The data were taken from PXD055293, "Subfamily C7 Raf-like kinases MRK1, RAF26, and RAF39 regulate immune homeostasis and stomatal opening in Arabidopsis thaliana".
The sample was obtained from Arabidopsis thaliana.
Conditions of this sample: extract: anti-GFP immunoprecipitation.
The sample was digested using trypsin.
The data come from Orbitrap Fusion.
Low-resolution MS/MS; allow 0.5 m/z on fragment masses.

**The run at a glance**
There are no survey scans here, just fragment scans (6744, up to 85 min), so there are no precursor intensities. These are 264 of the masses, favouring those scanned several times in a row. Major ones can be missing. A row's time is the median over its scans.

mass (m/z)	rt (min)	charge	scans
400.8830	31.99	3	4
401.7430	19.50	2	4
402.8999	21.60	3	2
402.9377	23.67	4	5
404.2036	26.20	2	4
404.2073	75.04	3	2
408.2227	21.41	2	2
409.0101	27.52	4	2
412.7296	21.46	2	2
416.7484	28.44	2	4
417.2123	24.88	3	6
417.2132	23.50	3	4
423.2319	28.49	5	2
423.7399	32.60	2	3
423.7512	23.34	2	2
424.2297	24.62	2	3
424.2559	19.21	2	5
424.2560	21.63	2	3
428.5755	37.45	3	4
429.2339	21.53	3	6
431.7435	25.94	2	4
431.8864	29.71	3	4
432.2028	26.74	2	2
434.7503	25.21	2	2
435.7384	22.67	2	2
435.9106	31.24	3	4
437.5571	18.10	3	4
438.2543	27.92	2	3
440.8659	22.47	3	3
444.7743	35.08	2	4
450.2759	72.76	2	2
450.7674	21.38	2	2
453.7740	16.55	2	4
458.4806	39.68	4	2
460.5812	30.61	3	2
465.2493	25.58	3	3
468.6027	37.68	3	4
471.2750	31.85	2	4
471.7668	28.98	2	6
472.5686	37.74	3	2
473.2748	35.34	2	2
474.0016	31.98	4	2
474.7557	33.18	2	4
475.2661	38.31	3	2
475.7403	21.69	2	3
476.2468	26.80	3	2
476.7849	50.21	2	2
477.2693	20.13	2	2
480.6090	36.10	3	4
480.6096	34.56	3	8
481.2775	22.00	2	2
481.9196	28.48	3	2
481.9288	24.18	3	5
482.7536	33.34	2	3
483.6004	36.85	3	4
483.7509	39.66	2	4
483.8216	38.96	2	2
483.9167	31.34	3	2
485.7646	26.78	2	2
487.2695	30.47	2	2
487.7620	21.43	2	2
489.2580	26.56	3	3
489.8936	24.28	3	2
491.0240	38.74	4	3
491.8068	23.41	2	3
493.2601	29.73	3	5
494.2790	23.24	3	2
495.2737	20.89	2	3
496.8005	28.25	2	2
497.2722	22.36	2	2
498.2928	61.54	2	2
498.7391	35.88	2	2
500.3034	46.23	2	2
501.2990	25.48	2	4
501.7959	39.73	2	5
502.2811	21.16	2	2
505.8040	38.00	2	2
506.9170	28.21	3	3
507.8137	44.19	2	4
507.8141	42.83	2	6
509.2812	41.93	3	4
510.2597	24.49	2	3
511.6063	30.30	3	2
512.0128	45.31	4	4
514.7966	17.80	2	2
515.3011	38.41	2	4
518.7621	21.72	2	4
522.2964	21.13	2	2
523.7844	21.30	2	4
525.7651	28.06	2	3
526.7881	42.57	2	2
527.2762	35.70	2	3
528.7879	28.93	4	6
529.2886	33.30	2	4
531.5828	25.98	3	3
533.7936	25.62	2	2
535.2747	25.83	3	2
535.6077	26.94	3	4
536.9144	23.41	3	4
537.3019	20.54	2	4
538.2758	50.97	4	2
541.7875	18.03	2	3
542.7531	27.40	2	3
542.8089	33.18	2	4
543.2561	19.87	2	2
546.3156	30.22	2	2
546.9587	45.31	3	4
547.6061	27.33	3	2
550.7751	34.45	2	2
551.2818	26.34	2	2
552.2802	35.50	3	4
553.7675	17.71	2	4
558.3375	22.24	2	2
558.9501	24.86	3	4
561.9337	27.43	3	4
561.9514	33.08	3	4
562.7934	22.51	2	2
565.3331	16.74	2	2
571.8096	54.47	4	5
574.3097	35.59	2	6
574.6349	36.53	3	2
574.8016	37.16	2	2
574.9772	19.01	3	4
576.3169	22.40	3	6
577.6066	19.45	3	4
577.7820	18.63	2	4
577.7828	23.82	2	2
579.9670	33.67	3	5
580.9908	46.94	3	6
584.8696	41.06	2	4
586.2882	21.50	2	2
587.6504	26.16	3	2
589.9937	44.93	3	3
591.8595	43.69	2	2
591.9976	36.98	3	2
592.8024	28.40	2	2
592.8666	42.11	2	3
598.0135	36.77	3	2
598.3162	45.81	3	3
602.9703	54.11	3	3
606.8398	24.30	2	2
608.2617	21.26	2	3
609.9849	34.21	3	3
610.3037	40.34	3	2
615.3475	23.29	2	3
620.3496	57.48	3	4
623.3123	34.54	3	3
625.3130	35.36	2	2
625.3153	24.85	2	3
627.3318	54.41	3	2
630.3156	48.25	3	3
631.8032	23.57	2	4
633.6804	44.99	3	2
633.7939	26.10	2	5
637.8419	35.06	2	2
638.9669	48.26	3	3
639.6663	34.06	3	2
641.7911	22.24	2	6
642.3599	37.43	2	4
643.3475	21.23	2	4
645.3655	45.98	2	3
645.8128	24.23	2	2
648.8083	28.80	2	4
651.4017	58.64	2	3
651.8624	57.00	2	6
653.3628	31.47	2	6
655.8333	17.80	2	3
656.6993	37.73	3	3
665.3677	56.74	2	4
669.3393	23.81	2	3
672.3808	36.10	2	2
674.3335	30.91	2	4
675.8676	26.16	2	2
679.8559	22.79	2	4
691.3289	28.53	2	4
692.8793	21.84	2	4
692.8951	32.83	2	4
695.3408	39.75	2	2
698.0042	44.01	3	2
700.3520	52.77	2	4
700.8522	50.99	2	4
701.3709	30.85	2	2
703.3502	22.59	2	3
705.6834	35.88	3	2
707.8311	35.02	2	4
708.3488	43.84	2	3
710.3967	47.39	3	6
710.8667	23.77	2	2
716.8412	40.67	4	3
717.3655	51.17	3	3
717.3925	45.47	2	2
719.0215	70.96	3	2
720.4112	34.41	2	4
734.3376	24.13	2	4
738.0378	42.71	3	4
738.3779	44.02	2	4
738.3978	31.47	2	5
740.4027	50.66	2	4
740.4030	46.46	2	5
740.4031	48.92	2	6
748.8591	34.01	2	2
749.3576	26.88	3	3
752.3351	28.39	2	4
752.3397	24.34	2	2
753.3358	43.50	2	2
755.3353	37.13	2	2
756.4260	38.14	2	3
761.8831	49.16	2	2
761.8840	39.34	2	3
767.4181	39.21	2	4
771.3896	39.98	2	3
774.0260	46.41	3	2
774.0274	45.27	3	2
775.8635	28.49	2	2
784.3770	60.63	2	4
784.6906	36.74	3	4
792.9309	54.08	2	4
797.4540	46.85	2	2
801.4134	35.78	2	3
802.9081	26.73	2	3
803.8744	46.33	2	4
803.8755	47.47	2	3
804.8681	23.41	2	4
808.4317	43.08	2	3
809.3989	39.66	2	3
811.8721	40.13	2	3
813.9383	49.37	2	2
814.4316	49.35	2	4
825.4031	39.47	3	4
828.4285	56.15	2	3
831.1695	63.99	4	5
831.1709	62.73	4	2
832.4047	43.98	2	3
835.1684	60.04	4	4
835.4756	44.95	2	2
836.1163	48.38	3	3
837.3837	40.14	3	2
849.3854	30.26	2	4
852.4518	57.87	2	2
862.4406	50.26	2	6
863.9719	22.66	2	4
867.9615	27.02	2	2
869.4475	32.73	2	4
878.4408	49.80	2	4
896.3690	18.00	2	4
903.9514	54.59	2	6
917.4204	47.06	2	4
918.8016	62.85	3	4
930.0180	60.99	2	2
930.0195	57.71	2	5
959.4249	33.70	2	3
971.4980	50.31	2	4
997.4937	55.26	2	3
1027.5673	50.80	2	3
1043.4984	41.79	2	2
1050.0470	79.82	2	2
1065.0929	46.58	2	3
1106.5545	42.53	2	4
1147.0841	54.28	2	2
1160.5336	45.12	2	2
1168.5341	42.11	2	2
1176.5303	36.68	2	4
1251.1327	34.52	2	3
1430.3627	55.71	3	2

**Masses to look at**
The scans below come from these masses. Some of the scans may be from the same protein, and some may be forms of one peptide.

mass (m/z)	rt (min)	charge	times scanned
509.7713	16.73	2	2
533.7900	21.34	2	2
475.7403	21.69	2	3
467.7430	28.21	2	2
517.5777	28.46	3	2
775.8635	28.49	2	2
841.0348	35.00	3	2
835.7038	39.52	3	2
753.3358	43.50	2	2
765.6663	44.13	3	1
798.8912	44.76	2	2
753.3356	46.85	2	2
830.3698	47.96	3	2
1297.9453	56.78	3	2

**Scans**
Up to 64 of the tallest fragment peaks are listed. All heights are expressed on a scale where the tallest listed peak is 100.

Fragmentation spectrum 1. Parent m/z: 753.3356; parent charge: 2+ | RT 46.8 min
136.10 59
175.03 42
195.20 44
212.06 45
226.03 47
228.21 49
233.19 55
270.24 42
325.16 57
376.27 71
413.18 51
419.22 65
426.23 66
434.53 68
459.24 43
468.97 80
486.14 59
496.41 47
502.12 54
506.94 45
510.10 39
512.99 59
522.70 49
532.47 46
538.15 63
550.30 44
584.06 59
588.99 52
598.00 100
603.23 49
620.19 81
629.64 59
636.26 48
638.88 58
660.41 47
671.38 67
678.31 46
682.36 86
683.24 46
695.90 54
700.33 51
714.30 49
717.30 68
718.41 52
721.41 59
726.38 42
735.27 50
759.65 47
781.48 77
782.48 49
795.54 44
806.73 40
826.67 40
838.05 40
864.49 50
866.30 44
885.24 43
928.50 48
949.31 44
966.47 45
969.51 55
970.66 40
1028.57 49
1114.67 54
Assigned peaks: 136.10 = Y immonium, 682.36 = y5+, 683.24 = y5+ iso1, 781.48 = y6+, 782.48 = y6+ iso1, 928.50 = y7+, 1114.67 = y9+
Sequence: IDYGEFVEM[+15.9949]MQK
Assignment confidence: uncertain, 50%
Alternative assignments: IDYGEFVEMM[+15.9949]QK (uncertain, 40%)
Protein: Calcium-dependent protein kinase 5 (CPK5, Q38871)

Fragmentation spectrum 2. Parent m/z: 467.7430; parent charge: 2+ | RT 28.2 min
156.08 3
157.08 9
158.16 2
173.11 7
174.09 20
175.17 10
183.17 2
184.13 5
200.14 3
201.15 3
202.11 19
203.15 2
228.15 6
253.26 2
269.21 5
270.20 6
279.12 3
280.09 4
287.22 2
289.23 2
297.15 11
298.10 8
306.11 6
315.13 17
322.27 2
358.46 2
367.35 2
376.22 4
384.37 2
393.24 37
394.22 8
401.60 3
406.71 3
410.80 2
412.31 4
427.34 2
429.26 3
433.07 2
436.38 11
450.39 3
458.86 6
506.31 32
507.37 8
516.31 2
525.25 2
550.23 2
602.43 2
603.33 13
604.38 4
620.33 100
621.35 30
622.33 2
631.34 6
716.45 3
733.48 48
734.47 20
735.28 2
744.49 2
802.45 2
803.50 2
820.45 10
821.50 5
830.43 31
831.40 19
Assigned peaks: 157.08 = y1-H2O+, 174.09 = a2+, 175.17 = y1+, 184.13 = b2-H2O+, 202.11 = b2+, 287.22 = a3+, 289.23 = y2-NH3+, 297.15 = b3-H2O+, 306.11 = y2+, 315.13 = b3+, 376.22 = y3-NH3+, 393.24 = y3+, 394.22 = y3+ iso1, 429.26 = b4+, 506.31 = y4+, 507.37 = y4+ iso1, 525.25 = b5-NH3+, 603.33 = y5-NH3+, 604.38 = y5-NH3+ iso1, 620.33 = y5+, 621.35 = y5+ iso1, 716.45 = y6-NH3+, 733.48 = y6+, 734.47 = y6+ iso1, 802.45 = y7-H2O+, 820.45 = y7+, 821.50 = y7+ iso1
Sequence: NSLNISMR
Assignment confidence: secure, 99%
Protein: Calcium-dependent protein kinase 5 (CPK5, Q38871) (or a close relative)

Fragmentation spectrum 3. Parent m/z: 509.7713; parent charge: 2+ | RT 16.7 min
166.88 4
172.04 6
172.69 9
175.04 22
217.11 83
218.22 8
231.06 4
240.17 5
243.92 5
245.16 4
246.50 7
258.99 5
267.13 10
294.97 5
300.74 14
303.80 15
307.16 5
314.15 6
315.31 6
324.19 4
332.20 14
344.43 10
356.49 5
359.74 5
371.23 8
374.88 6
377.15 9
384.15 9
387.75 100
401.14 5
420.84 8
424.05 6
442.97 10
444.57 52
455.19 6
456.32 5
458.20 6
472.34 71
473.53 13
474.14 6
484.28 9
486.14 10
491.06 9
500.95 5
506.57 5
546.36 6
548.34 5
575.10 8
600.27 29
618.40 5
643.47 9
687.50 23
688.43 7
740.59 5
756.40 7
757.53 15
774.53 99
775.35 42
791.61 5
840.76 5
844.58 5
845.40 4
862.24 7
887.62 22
Assigned peaks: 175.04 = y1+, 217.11 = a2+, 300.74 = y5++, 314.15 = b3-H2O+, 332.20 = b3+, 344.43 = y6++, 387.75 = y7++, 444.57 = y8++, 455.19 = y4-NH3+, 472.34 = y4+, 473.53 = y4+ iso1, 600.27 = y5+, 687.50 = y6+, 688.43 = y6+ iso1, 756.40 = y7-H2O+, 757.53 = y7-NH3+, 774.53 = y7+, 775.35 = y7+ iso1, 844.58 = b8+, 887.62 = y8+
Sequence: MLSSKPAER
Assignment confidence: secure, 99%
Protein: Calcium-dependent protein kinase 5 (CPK5, Q38871)

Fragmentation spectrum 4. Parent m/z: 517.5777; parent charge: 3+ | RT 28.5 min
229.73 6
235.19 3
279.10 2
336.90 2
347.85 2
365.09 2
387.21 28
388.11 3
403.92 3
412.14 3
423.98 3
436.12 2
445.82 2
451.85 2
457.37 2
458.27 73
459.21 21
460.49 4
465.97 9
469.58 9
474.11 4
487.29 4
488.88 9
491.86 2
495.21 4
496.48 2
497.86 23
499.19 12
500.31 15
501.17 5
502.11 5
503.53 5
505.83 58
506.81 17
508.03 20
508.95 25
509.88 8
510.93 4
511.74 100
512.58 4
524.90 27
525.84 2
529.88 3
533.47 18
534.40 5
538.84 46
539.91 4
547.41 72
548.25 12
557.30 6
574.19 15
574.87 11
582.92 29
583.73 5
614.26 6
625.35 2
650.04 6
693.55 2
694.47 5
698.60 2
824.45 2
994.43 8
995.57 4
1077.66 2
Assigned peaks: 235.19 = b2+, 387.21 = y3+, 388.11 = y3+ iso1, 412.14 = b6++, 458.27 = y4+, 459.21 = y4+ iso1, 469.58 = b7++, 488.88 = b8-H2O++, 497.86 = b8++, 500.31 = y9-H2O++, 511.74 = precursor-H2O+++, 547.41 = b9++, 557.30 = y5+, 574.19 = b10-H2O++ or b10-NH3++, 582.92 = b10++, 614.26 = y6+, 694.47 = b5+, 994.43 = b8+, 995.57 = b8+ iso1
Sequence: HPWIC[+57.0215]ENGVAPDR
Assignment confidence: secure, 99%
Protein: Calcium-dependent protein kinase 5 (CPK5, Q38871) (or a close relative)

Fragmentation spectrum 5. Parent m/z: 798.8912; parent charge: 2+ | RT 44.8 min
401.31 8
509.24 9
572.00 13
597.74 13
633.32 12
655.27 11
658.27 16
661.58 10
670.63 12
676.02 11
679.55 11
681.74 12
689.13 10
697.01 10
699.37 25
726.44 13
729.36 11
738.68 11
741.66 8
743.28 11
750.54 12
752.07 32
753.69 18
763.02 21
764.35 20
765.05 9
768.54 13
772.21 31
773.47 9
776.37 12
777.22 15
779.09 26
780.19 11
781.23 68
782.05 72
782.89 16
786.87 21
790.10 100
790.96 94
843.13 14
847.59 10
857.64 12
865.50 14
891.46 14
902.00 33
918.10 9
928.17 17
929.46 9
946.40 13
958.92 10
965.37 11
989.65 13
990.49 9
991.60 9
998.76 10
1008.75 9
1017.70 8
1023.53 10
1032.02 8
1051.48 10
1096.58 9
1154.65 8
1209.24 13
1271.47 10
Assigned peaks: 509.24 = b4+, 750.54 = b7+, 790.10 = precursor-H2O++, 847.59 = y6+, 989.65 = y8+, 990.49 = y8+ iso1
Sequence: EEHLVAAFQYFDK
Assignment confidence: probable, 90%
Protein: Calcium-dependent protein kinase 5 (CPK5, Q38871)

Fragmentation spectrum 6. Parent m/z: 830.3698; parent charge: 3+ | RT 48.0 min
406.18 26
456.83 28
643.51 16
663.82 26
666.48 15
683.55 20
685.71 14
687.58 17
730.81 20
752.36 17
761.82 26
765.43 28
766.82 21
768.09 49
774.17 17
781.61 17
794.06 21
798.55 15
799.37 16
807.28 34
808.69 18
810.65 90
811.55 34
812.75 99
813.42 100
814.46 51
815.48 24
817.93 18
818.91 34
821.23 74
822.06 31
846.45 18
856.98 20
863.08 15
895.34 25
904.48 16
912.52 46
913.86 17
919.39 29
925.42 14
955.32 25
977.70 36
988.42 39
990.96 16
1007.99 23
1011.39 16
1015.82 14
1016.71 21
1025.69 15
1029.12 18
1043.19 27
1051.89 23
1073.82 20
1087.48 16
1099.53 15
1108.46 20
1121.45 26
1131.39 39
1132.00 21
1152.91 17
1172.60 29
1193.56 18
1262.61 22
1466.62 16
Assigned peaks: 406.18 = y3+, 456.83 = y7++, 666.48 = y5+, 687.58 = b12-H2O++, 765.43 = y6+, 863.08 = b15++, 895.34 = y15++ or y7-NH3+, 912.52 = y7+, 1073.82 = y18++, 1108.46 = b19++, 1131.39 = y19++
Sequence: EVDQNNDGKIDYGEFVEMMQK
Assignment confidence: probable, 90%
Protein: Calcium-dependent protein kinase 5 (CPK5, Q38871)

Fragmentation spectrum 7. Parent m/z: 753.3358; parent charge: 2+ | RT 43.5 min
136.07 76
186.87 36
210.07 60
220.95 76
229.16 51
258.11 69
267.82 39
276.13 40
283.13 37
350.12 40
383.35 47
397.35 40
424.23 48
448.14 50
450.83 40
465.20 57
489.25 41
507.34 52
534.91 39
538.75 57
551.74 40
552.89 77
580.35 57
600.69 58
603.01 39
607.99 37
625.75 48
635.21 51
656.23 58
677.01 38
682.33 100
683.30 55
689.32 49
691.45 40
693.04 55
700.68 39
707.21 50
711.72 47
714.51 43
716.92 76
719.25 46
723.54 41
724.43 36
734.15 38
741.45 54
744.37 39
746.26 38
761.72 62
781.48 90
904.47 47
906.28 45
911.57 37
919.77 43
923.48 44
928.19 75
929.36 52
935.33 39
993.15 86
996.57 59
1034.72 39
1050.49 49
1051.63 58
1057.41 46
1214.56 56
Assigned peaks: 136.07 = Y immonium, 229.16 = b2+, 682.33 = y5+, 683.30 = y5+ iso1, 744.37 = precursor-H2O++, 781.48 = y6+, 1057.41 = y8+
Sequence: IDYGEFVEMM[+15.9949]QK
Assignment confidence: uncertain, 55%
Alternative assignments: IDYGEFVEM[+15.9949]MQK (uncertain, 40%)
Protein: Calcium-dependent protein kinase 5 (CPK5, Q38871)

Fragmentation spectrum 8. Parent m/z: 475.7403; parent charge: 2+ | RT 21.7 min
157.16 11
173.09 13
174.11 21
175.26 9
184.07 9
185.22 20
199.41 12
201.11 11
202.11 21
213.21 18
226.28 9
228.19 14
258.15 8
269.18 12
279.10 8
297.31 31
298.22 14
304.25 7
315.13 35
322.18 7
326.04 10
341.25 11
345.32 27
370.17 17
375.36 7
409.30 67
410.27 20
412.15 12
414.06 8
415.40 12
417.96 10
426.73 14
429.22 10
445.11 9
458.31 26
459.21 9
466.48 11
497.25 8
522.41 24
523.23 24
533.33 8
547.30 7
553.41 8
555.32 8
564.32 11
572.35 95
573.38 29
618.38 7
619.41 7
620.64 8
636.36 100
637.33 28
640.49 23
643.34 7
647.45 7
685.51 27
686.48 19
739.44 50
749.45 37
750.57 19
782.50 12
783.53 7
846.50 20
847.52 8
Against scan 2, the neutral mass is about 15.99 Da heavier. Shared peaks include scan 2's b2+, b3+ and b4+. Shifted by that mass: scan 2's y2+ to 322.18, y3+ to 409.30, y4+ to 522.41, y5+ to 636.36, y6+ to 749.45.
Assigned peaks: 157.16 = y1-H2O+, 174.11 = a2+, 184.07 = b2-H2O+, 202.11 = b2+, 297.31 = b3-H2O+, 304.25 = y2-H2O+, 315.13 = b3+, 322.18 = y2+, 375.36 = y6++, 409.30 = y3+, 410.27 = y3+ iso1, 429.22 = b4+, 522.41 = y4+, 618.38 = y5-H2O+, 636.36 = y5+, 637.33 = y5+ iso1, 749.45 = y6+, 750.57 = y6+ iso1
Sequence: NSLNISM[+15.9949]R
Assignment confidence: secure, 99%
Protein: Calcium-dependent protein kinase 5 (CPK5, Q38871) (or a close relative)

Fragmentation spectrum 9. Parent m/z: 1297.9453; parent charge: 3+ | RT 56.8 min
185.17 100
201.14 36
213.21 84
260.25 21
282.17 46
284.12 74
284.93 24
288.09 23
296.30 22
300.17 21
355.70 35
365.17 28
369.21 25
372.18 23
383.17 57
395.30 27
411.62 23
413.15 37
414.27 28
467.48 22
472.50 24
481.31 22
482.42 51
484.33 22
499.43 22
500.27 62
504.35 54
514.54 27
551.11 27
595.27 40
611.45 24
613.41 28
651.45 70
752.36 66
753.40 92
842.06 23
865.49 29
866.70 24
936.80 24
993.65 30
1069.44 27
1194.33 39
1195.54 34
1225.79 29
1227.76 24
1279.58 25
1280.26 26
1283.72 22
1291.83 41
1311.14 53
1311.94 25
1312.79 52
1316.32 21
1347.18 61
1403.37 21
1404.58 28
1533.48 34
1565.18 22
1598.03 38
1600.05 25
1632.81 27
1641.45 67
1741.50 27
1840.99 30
Assigned peaks: 185.17 = a2+, 213.21 = b2+, 260.25 = y2+, 284.12 = b3+, 372.18 = y3-NH3+, 395.30 = b4-H2O+, 413.15 = b4+, 500.27 = b5+, 504.35 = y4+, 595.27 = b6-H2O+, 613.41 = b6+, 651.45 = y5+, 752.36 = y6+, 865.49 = y7+, 936.80 = y17++ or y8+, 993.65 = y9+, 1069.44 = b10-H2O+, 1194.33 = y11+, 1311.14 = y23++, 1403.37 = y25++, 1598.03 = b15+
Sequence: VIAESLSEEEIAGLREM[+15.9949]FQAM[+15.9949]DTDNSGAITFDELK
Assignment confidence: secure, 99%
Protein: Calcium-dependent protein kinase 5 (CPK5, Q38871)

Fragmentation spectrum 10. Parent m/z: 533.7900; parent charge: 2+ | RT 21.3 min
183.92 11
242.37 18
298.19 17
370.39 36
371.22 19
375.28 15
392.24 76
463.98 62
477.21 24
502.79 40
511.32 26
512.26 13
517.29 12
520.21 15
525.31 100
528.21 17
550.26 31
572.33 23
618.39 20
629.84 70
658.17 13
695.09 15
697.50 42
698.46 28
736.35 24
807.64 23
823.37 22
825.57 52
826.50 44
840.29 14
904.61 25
Assigned peaks: 242.37 = b2+, 370.39 = b3+, 375.28 = y3-NH3+, 392.24 = y3+, 550.26 = y5+, 697.50 = y6+, 825.57 = y7+
Sequence: LKQFSAMNK
Assignment confidence: secure, 99%
Protein: Calcium-dependent protein kinase 5 (CPK5, Q38871) (or a close relative)

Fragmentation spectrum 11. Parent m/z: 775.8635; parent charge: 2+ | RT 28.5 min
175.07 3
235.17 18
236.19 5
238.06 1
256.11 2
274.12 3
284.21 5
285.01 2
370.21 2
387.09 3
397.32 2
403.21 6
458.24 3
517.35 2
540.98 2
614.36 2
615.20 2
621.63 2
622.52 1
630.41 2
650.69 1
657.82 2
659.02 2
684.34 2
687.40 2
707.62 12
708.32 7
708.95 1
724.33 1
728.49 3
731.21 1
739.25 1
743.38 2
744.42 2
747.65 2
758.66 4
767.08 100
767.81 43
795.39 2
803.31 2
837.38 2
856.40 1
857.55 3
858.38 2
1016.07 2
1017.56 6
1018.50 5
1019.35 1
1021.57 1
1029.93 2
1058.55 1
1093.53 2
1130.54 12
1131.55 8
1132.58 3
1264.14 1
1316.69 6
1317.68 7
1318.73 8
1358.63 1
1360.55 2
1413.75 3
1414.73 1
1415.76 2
Same neutral mass as scan 4, in a different charge state and at about the same time. The peaks in common include scan 4's b2+, y3+ and y4+.
Assigned peaks: 175.07 = y1+, 235.17 = b2+, 387.09 = y3+, 403.21 = b3-H2O+, 458.24 = y4+, 707.62 = y12++, 728.49 = y7+, 767.08 = precursor-H2O++, 767.81 = precursor-NH3++, 857.55 = y8+, 858.38 = y8+ iso1, 1017.56 = y9+, 1018.50 = y9+ iso1, 1130.54 = y10+, 1131.55 = y10+ iso1, 1316.69 = y11+, 1413.75 = y12+, 1414.73 = y12+ iso1
Sequence: HPWIC[+57.0215]ENGVAPDR
Assignment confidence: secure, 99%
Protein: Calcium-dependent protein kinase 5 (CPK5, Q38871) (or a close relative)

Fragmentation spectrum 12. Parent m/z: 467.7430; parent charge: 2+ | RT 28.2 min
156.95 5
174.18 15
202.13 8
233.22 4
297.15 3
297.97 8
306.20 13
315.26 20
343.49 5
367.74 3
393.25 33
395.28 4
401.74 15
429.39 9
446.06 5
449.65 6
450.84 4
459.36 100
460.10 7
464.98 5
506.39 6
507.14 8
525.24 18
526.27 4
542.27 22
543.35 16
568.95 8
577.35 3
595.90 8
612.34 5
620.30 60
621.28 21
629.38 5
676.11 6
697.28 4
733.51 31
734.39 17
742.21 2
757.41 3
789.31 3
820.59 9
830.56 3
The same precursor as scan 2 and at about the same time. Recurring here: that scan's b3+, b4+, y2+, y3+, y4+, y5+, y6+ and y7+.
Assigned peaks: 174.18 = a2+, 202.13 = b2+, 297.15 = b3-H2O+, 306.20 = y2+, 315.26 = b3+, 393.25 = y3+, 401.74 = y7-H2O++, 429.39 = b4+, 506.39 = y4+, 525.24 = b5-NH3+, 526.27 = b5-NH3+ iso1, 542.27 = b5+, 612.34 = b6-NH3+, 620.30 = y5+, 621.28 = y5+ iso1, 629.38 = b6+, 733.51 = y6+, 734.39 = y6+ iso1, 820.59 = y7+
Sequence: NSLNISMR
Assignment confidence: secure, 99%
Protein: Calcium-dependent protein kinase 5 (CPK5, Q38871) (or a close relative)

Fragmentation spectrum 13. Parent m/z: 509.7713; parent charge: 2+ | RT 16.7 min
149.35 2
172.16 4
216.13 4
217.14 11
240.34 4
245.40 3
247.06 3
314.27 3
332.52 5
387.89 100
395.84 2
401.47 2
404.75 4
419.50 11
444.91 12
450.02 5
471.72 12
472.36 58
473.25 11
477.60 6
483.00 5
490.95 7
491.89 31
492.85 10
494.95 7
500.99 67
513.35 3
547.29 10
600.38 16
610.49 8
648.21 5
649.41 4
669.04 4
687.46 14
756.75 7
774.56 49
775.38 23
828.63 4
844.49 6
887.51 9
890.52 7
The same precursor as scan 3 and at about the same time. Recurring here: scan 3's b8+, y4+, y5+, y6+, y7+, y7++ and y8+.
Assigned peaks: 217.14 = a2+, 245.40 = b2+, 314.27 = b3-H2O+, 387.89 = y7++, 419.50 = b4+, 472.36 = y4+, 473.25 = y4+ iso1, 500.99 = precursor-H2O++, 547.29 = b5+, 600.38 = y5+, 687.46 = y6+, 774.56 = y7+, 775.38 = y7+ iso1, 844.49 = b8+, 887.51 = y8+
Sequence: MLSSKPAER
Assignment confidence: secure, 99%
Protein: Calcium-dependent protein kinase 5 (CPK5, Q38871)

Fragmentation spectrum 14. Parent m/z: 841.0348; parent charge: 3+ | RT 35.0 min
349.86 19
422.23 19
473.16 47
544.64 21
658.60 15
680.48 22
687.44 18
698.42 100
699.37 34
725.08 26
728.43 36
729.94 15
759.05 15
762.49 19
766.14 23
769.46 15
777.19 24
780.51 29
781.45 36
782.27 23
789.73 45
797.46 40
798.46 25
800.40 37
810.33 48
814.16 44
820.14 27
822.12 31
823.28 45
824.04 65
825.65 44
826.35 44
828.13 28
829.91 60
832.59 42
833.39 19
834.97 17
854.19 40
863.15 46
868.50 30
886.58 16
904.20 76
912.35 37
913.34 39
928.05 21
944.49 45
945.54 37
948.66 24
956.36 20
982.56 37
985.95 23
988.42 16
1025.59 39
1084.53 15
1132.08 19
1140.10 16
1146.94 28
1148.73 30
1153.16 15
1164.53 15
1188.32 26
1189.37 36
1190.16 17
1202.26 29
Compared with scan 6, the neutral mass is about 31.99 Da heavier. The peaks in common include scan 6's b15++. Moved by the same mass, divided by the ion's charge: scan 6's y5+ to 698.42, y6+ to 797.46, y7+ to 944.49, y19++ to 1146.94.
Assigned peaks: 349.86 = y5++, 422.23 = y3+, 687.44 = b12-H2O++, 698.42 = y5+, 699.37 = y5+ iso1, 725.08 = b13++, 780.51 = b14-H2O++ or y6-NH3+, 789.73 = b14++, 797.46 = y6+, 798.46 = y6+ iso1, 825.65 = y13++, 854.19 = y14++, 863.15 = b15++, 912.35 = b16++, 944.49 = y7+, 1025.59 = y17++, 1146.94 = y19++
Sequence: EVDQNNDGKIDYGEFVEM[+15.9949]M[+15.9949]QK
Assignment confidence: secure, 99%
Protein: Calcium-dependent protein kinase 5 (CPK5, Q38871)

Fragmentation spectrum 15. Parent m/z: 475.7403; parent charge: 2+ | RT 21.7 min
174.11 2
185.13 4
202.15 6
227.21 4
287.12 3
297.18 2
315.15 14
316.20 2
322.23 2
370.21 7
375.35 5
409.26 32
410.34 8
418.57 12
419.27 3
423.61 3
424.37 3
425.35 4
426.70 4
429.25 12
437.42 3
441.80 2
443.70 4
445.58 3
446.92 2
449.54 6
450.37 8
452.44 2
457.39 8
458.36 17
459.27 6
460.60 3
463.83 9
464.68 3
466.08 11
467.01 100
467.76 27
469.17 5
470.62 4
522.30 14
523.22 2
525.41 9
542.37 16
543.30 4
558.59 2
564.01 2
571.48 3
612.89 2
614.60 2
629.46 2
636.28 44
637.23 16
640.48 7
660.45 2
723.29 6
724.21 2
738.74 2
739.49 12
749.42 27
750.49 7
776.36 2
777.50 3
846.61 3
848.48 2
The same precursor as scan 8 and at about the same time. Recurring here: that scan's b2+, b3+, b4+, y2+, y3+, y4+, y5+ and y6+.
Assigned peaks: 174.11 = a2+, 185.13 = b2-NH3+, 202.15 = b2+, 287.12 = a3+, 297.18 = b3-H2O+, 315.15 = b3+, 322.23 = y2+, 409.26 = y3+, 410.34 = y3+ iso1, 429.25 = b4+, 467.01 = precursor-H2O++, 522.30 = y4+, 523.22 = y4+ iso1, 542.37 = b5+, 543.30 = b5+ iso1, 629.46 = b6+, 636.28 = y5+, 637.23 = y5+ iso1, 749.42 = y6+, 750.49 = y6+ iso1, 776.36 = b7+
Sequence: NSLNISM[+15.9949]R
Assignment confidence: secure, 99%
Protein: Calcium-dependent protein kinase 5 (CPK5, Q38871) (or a close relative)

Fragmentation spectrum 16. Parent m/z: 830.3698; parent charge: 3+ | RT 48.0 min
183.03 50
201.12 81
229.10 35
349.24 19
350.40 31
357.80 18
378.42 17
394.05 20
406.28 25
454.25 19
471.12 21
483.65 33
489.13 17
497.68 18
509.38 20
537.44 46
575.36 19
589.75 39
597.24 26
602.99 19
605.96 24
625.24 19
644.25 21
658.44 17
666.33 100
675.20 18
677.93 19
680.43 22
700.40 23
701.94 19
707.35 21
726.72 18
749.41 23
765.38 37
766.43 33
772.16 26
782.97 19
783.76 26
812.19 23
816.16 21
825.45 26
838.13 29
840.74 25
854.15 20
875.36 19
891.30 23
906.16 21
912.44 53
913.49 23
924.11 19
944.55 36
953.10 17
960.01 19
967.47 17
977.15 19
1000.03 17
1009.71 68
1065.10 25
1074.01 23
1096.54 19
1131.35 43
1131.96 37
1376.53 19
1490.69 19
Same precursor as scan 6 and at about the same time. Recurring here: scan 6's y3+, y5+, y6+, y7+ and y19++.
Assigned peaks: 201.12 = a2+, 229.10 = b2+, 406.28 = y3+, 454.25 = b4-H2O+, 537.44 = y4+, 605.96 = b11-H2O++, 666.33 = y5+, 700.40 = b6+, 765.38 = y6+, 838.13 = y14++, 912.44 = y7+, 913.49 = y7+ iso1, 977.15 = b17++, 1009.71 = y17++, 1096.54 = b10-NH3+, 1131.35 = y19++, 1376.53 = y11+
Sequence: EVDQNNDGKIDYGEFVEMMQK
Assignment confidence: secure, 99%
Protein: Calcium-dependent protein kinase 5 (CPK5, Q38871)

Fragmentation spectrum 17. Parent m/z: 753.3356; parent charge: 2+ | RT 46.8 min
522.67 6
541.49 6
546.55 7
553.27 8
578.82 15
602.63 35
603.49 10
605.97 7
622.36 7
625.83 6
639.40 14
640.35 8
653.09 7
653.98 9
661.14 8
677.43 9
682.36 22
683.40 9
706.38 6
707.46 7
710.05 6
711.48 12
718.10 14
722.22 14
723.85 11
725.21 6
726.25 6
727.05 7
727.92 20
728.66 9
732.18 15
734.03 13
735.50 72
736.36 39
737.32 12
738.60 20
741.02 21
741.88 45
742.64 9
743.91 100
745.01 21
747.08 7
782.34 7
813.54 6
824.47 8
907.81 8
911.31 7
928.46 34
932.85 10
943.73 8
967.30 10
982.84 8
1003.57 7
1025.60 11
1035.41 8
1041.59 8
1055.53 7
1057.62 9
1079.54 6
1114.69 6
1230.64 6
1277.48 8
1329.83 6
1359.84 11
Assigned peaks: 553.27 = y4+, 639.40 = y10++, 682.36 = y5+, 683.40 = y5+ iso1, 707.46 = b6-H2O+, 725.21 = b6+, 743.91 = precursor-H2O++, 824.47 = b7+, 928.46 = y7+, 1057.62 = y8+, 1114.69 = y9+, 1277.48 = y10+, 1359.84 = b11+
Sequence: IDYGEFVEM[+15.9949]MQK
Assignment confidence: uncertain, 55%
Alternative assignments: IDYGEFVEMM[+15.9949]QK (uncertain, 40%)
Protein: Calcium-dependent protein kinase 5 (CPK5, Q38871)

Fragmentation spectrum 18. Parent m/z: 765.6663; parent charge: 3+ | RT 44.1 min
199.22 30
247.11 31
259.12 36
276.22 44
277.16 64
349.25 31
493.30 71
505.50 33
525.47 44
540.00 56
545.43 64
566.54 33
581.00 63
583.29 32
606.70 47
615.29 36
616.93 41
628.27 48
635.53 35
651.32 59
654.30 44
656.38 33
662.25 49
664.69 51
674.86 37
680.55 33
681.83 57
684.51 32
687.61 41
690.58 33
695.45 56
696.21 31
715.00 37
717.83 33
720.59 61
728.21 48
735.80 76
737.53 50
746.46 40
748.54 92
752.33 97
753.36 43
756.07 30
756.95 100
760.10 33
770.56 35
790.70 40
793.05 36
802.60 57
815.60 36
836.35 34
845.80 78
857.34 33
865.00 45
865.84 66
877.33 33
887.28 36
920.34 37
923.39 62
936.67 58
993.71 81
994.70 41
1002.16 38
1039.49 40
Against scan 9, this peptide measures about 1596.84 Da lighter. The peaks in common include scan 9's y5+, y6+ and y9+.
Assigned peaks: 277.16 = b2+, 651.32 = y5+, 680.55 = b12++, 752.33 = y6+, 753.36 = y6+ iso1, 760.10 = precursor-H2O+++, 936.67 = y8+ or y17++, 993.71 = y9+, 994.70 = y9+ iso1
Sequence: EM[+15.9949]FQAM[+15.9949]DTDNSGAITFDELK
Assignment confidence: probable, 90%
Protein: Calcium-dependent protein kinase 5 (CPK5, Q38871)

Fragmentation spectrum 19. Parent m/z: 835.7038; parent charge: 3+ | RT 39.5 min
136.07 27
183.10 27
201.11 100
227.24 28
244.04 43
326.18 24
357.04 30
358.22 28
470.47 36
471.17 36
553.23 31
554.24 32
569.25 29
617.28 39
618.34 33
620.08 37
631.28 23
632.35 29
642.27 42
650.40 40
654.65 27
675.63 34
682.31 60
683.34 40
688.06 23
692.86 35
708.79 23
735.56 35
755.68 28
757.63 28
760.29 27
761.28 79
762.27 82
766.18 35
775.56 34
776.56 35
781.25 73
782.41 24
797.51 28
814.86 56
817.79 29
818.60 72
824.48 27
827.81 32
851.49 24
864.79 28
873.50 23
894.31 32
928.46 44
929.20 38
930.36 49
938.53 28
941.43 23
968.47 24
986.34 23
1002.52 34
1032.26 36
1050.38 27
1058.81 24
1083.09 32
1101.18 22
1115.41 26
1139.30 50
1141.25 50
Against scan 14, this peptide measures about 15.99 Da lighter. Shifted by that mass, divided by the ion's charge: scan 14's y5+ to 682.31, y6+ to 781.25, y7+ to 928.46, y13++ to 817.79, y19++ to 1139.30.
Assigned peaks: 136.07 = Y immonium, 201.11 = a2+, 326.18 = b3-H2O+, 553.23 = y4+, 569.25 = b5-NH3+, 682.31 = y5+, 781.25 = y6+, 782.41 = y6+ iso1, 817.79 = y13++, 928.46 = y7+, 1050.38 = b18++, 1139.30 = y19++
Sequence: EVDQNNDGKIDYGEFVEM[+15.9949]MQK
Assignment confidence: uncertain, 60%
Alternative assignments: EVDQNNDGKIDYGEFVEMM[+15.9949]QK (outside chance, 25%)
Protein: Calcium-dependent protein kinase 5 (CPK5, Q38871)

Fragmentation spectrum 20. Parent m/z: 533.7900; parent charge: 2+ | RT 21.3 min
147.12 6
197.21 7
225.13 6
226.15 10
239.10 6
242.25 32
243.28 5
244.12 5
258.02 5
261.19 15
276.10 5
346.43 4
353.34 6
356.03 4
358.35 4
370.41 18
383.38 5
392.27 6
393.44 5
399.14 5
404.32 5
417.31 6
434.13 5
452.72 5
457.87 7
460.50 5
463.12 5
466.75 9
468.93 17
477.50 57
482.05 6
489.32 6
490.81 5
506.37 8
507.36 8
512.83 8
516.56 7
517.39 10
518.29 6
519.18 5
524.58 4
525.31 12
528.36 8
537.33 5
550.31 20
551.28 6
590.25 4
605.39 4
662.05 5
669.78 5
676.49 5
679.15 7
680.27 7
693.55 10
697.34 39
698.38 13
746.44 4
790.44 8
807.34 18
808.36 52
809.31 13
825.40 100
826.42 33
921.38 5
The same precursor as scan 10 and at about the same time. The peaks in common include that scan's b2+, b3+, y3+, y5+, y6+ and y7+.
Assigned peaks: 147.12 = y1+, 225.13 = b2-NH3+, 242.25 = b2+, 261.19 = y2+, 353.34 = b3-NH3+, 370.41 = b3+, 392.27 = y3+, 477.50 = y8++, 489.32 = a4+, 517.39 = b4+, 550.31 = y5+, 551.28 = y5+ iso1, 697.34 = y6+, 698.38 = y6+ iso1, 807.34 = y7-H2O+, 808.36 = y7-NH3+, 809.31 = y7-NH3+ iso1, 825.40 = y7+, 826.42 = y7+ iso1
Sequence: LKQFSAMNK
Assignment confidence: secure, 99%
Protein: Calcium-dependent protein kinase 5 (CPK5, Q38871) (or a close relative)

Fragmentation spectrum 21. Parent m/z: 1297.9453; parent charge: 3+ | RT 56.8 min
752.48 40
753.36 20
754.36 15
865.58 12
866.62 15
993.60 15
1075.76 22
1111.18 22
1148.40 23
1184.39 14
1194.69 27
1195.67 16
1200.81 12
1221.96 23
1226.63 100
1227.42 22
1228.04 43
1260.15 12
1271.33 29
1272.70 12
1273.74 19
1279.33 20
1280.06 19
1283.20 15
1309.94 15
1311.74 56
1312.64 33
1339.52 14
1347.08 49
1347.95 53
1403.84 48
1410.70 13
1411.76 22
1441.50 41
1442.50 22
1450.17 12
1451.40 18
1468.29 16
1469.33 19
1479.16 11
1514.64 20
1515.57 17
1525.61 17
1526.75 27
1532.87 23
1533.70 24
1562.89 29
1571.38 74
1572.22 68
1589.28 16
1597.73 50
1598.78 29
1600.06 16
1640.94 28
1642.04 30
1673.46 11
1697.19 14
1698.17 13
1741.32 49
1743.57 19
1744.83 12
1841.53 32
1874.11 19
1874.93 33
The same precursor as scan 9 and at about the same time. The peaks in common include that scan's b15+, y6+, y7+, y9+ and y11+.
Assigned peaks: 752.48 = y6+, 753.36 = y6+ iso1, 865.58 = y7+, 993.60 = y9+, 1148.40 = y20++, 1184.39 = b21++, 1194.69 = y11+, 1195.67 = y11+ iso1, 1347.08 = y24++, 1410.70 = y13+, 1441.50 = b14+, 1442.50 = b14+ iso1, 1450.17 = b26++, 1479.16 = b27++, 1514.64 = b28++, 1525.61 = y14+, 1597.73 = b15+, 1598.78 = b15+ iso1, 1697.19 = y30++, 1743.57 = y16+
Sequence: VIAESLSEEEIAGLREM[+15.9949]FQAM[+15.9949]DTDNSGAITFDELK
Assignment confidence: probable, 90%
Protein: Calcium-dependent protein kinase 5 (CPK5, Q38871)

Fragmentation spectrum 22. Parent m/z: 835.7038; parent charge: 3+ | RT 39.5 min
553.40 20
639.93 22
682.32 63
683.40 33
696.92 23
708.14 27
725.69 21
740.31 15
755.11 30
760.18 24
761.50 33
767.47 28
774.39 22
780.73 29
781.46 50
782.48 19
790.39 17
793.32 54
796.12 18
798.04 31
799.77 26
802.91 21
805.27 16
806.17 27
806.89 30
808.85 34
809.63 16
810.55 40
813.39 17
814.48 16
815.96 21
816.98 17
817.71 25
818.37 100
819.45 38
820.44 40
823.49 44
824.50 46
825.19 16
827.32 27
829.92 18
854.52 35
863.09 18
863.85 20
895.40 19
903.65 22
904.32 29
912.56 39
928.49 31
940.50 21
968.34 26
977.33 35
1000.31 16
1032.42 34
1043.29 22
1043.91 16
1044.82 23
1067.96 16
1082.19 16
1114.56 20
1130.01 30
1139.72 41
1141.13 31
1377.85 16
Assigned peaks: 553.40 = y4+, 682.32 = y5+, 683.40 = y5+ iso1, 781.46 = y6+, 782.48 = y6+ iso1, 817.71 = y13++, 829.92 = precursor-H2O+++, 863.09 = b15++, 903.65 = y15++ or b16-H2O++, 912.56 = b16++, 928.49 = y7+, 977.33 = b17++, 1000.31 = b9+, 1114.56 = y9+
Sequence: EVDQNNDGKIDYGEFVEMM[+15.9949]QK
Assignment confidence: uncertain, 45%
Alternative assignments: EVDQNNDGKIDYGEFVEM[+15.9949]MQK (uncertain, 40%)
Protein: Calcium-dependent protein kinase 5 (CPK5, Q38871)

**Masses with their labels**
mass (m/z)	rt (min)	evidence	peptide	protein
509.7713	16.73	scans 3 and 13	MLSSKPAER	CPK5
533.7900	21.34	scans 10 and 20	LKQFSAMNK	CPK5 (or a close relative)
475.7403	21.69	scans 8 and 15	NSLNISM[+15.9949]R	CPK5 (or a close relative)
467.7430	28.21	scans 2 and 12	NSLNISMR	CPK5 (or a close relative)
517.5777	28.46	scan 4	HPWIC[+57.0215]ENGVAPDR	CPK5 (or a close relative)
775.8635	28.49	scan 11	HPWIC[+57.0215]ENGVAPDR	CPK5 (or a close relative)
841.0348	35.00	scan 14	EVDQNNDGKIDYGEFVEM[+15.9949]M[+15.9949]QK	CPK5
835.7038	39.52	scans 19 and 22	EVDQNNDGKIDYGEFVEM[+15.9949]MQK (site uncertain)	CPK5
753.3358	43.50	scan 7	IDYGEFVEMM[+15.9949]QK (site uncertain)	CPK5
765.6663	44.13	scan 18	EM[+15.9949]FQAM[+15.9949]DTDNSGAITFDELK	CPK5
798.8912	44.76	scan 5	EEHLVAAFQYFDK	CPK5
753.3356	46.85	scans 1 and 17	IDYGEFVEM[+15.9949]MQK (site uncertain)	CPK5
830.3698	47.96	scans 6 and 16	EVDQNNDGKIDYGEFVEMMQK	CPK5
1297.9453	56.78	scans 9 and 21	VIAESLSEEEIAGLREM[+15.9949]FQAM[+15.9949]DTDNSGAITFDELK	CPK5

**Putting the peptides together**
- Scans 1, 2, 3, 4, 5, 6, 7, 8, 9, 10, 11, 12, 13, 14, 15, 16, 17, 18, 19, 20, 21 and 22: 9 peptides of Calcium-dependent protein kinase 5 (CPK5, Q38871). These scans cover residues 335-343, 352-364, 374-382, 390-424, 472-484, 515-535 and 547-554 of its 556 residues. 3 of the peptides could also come from a close relative.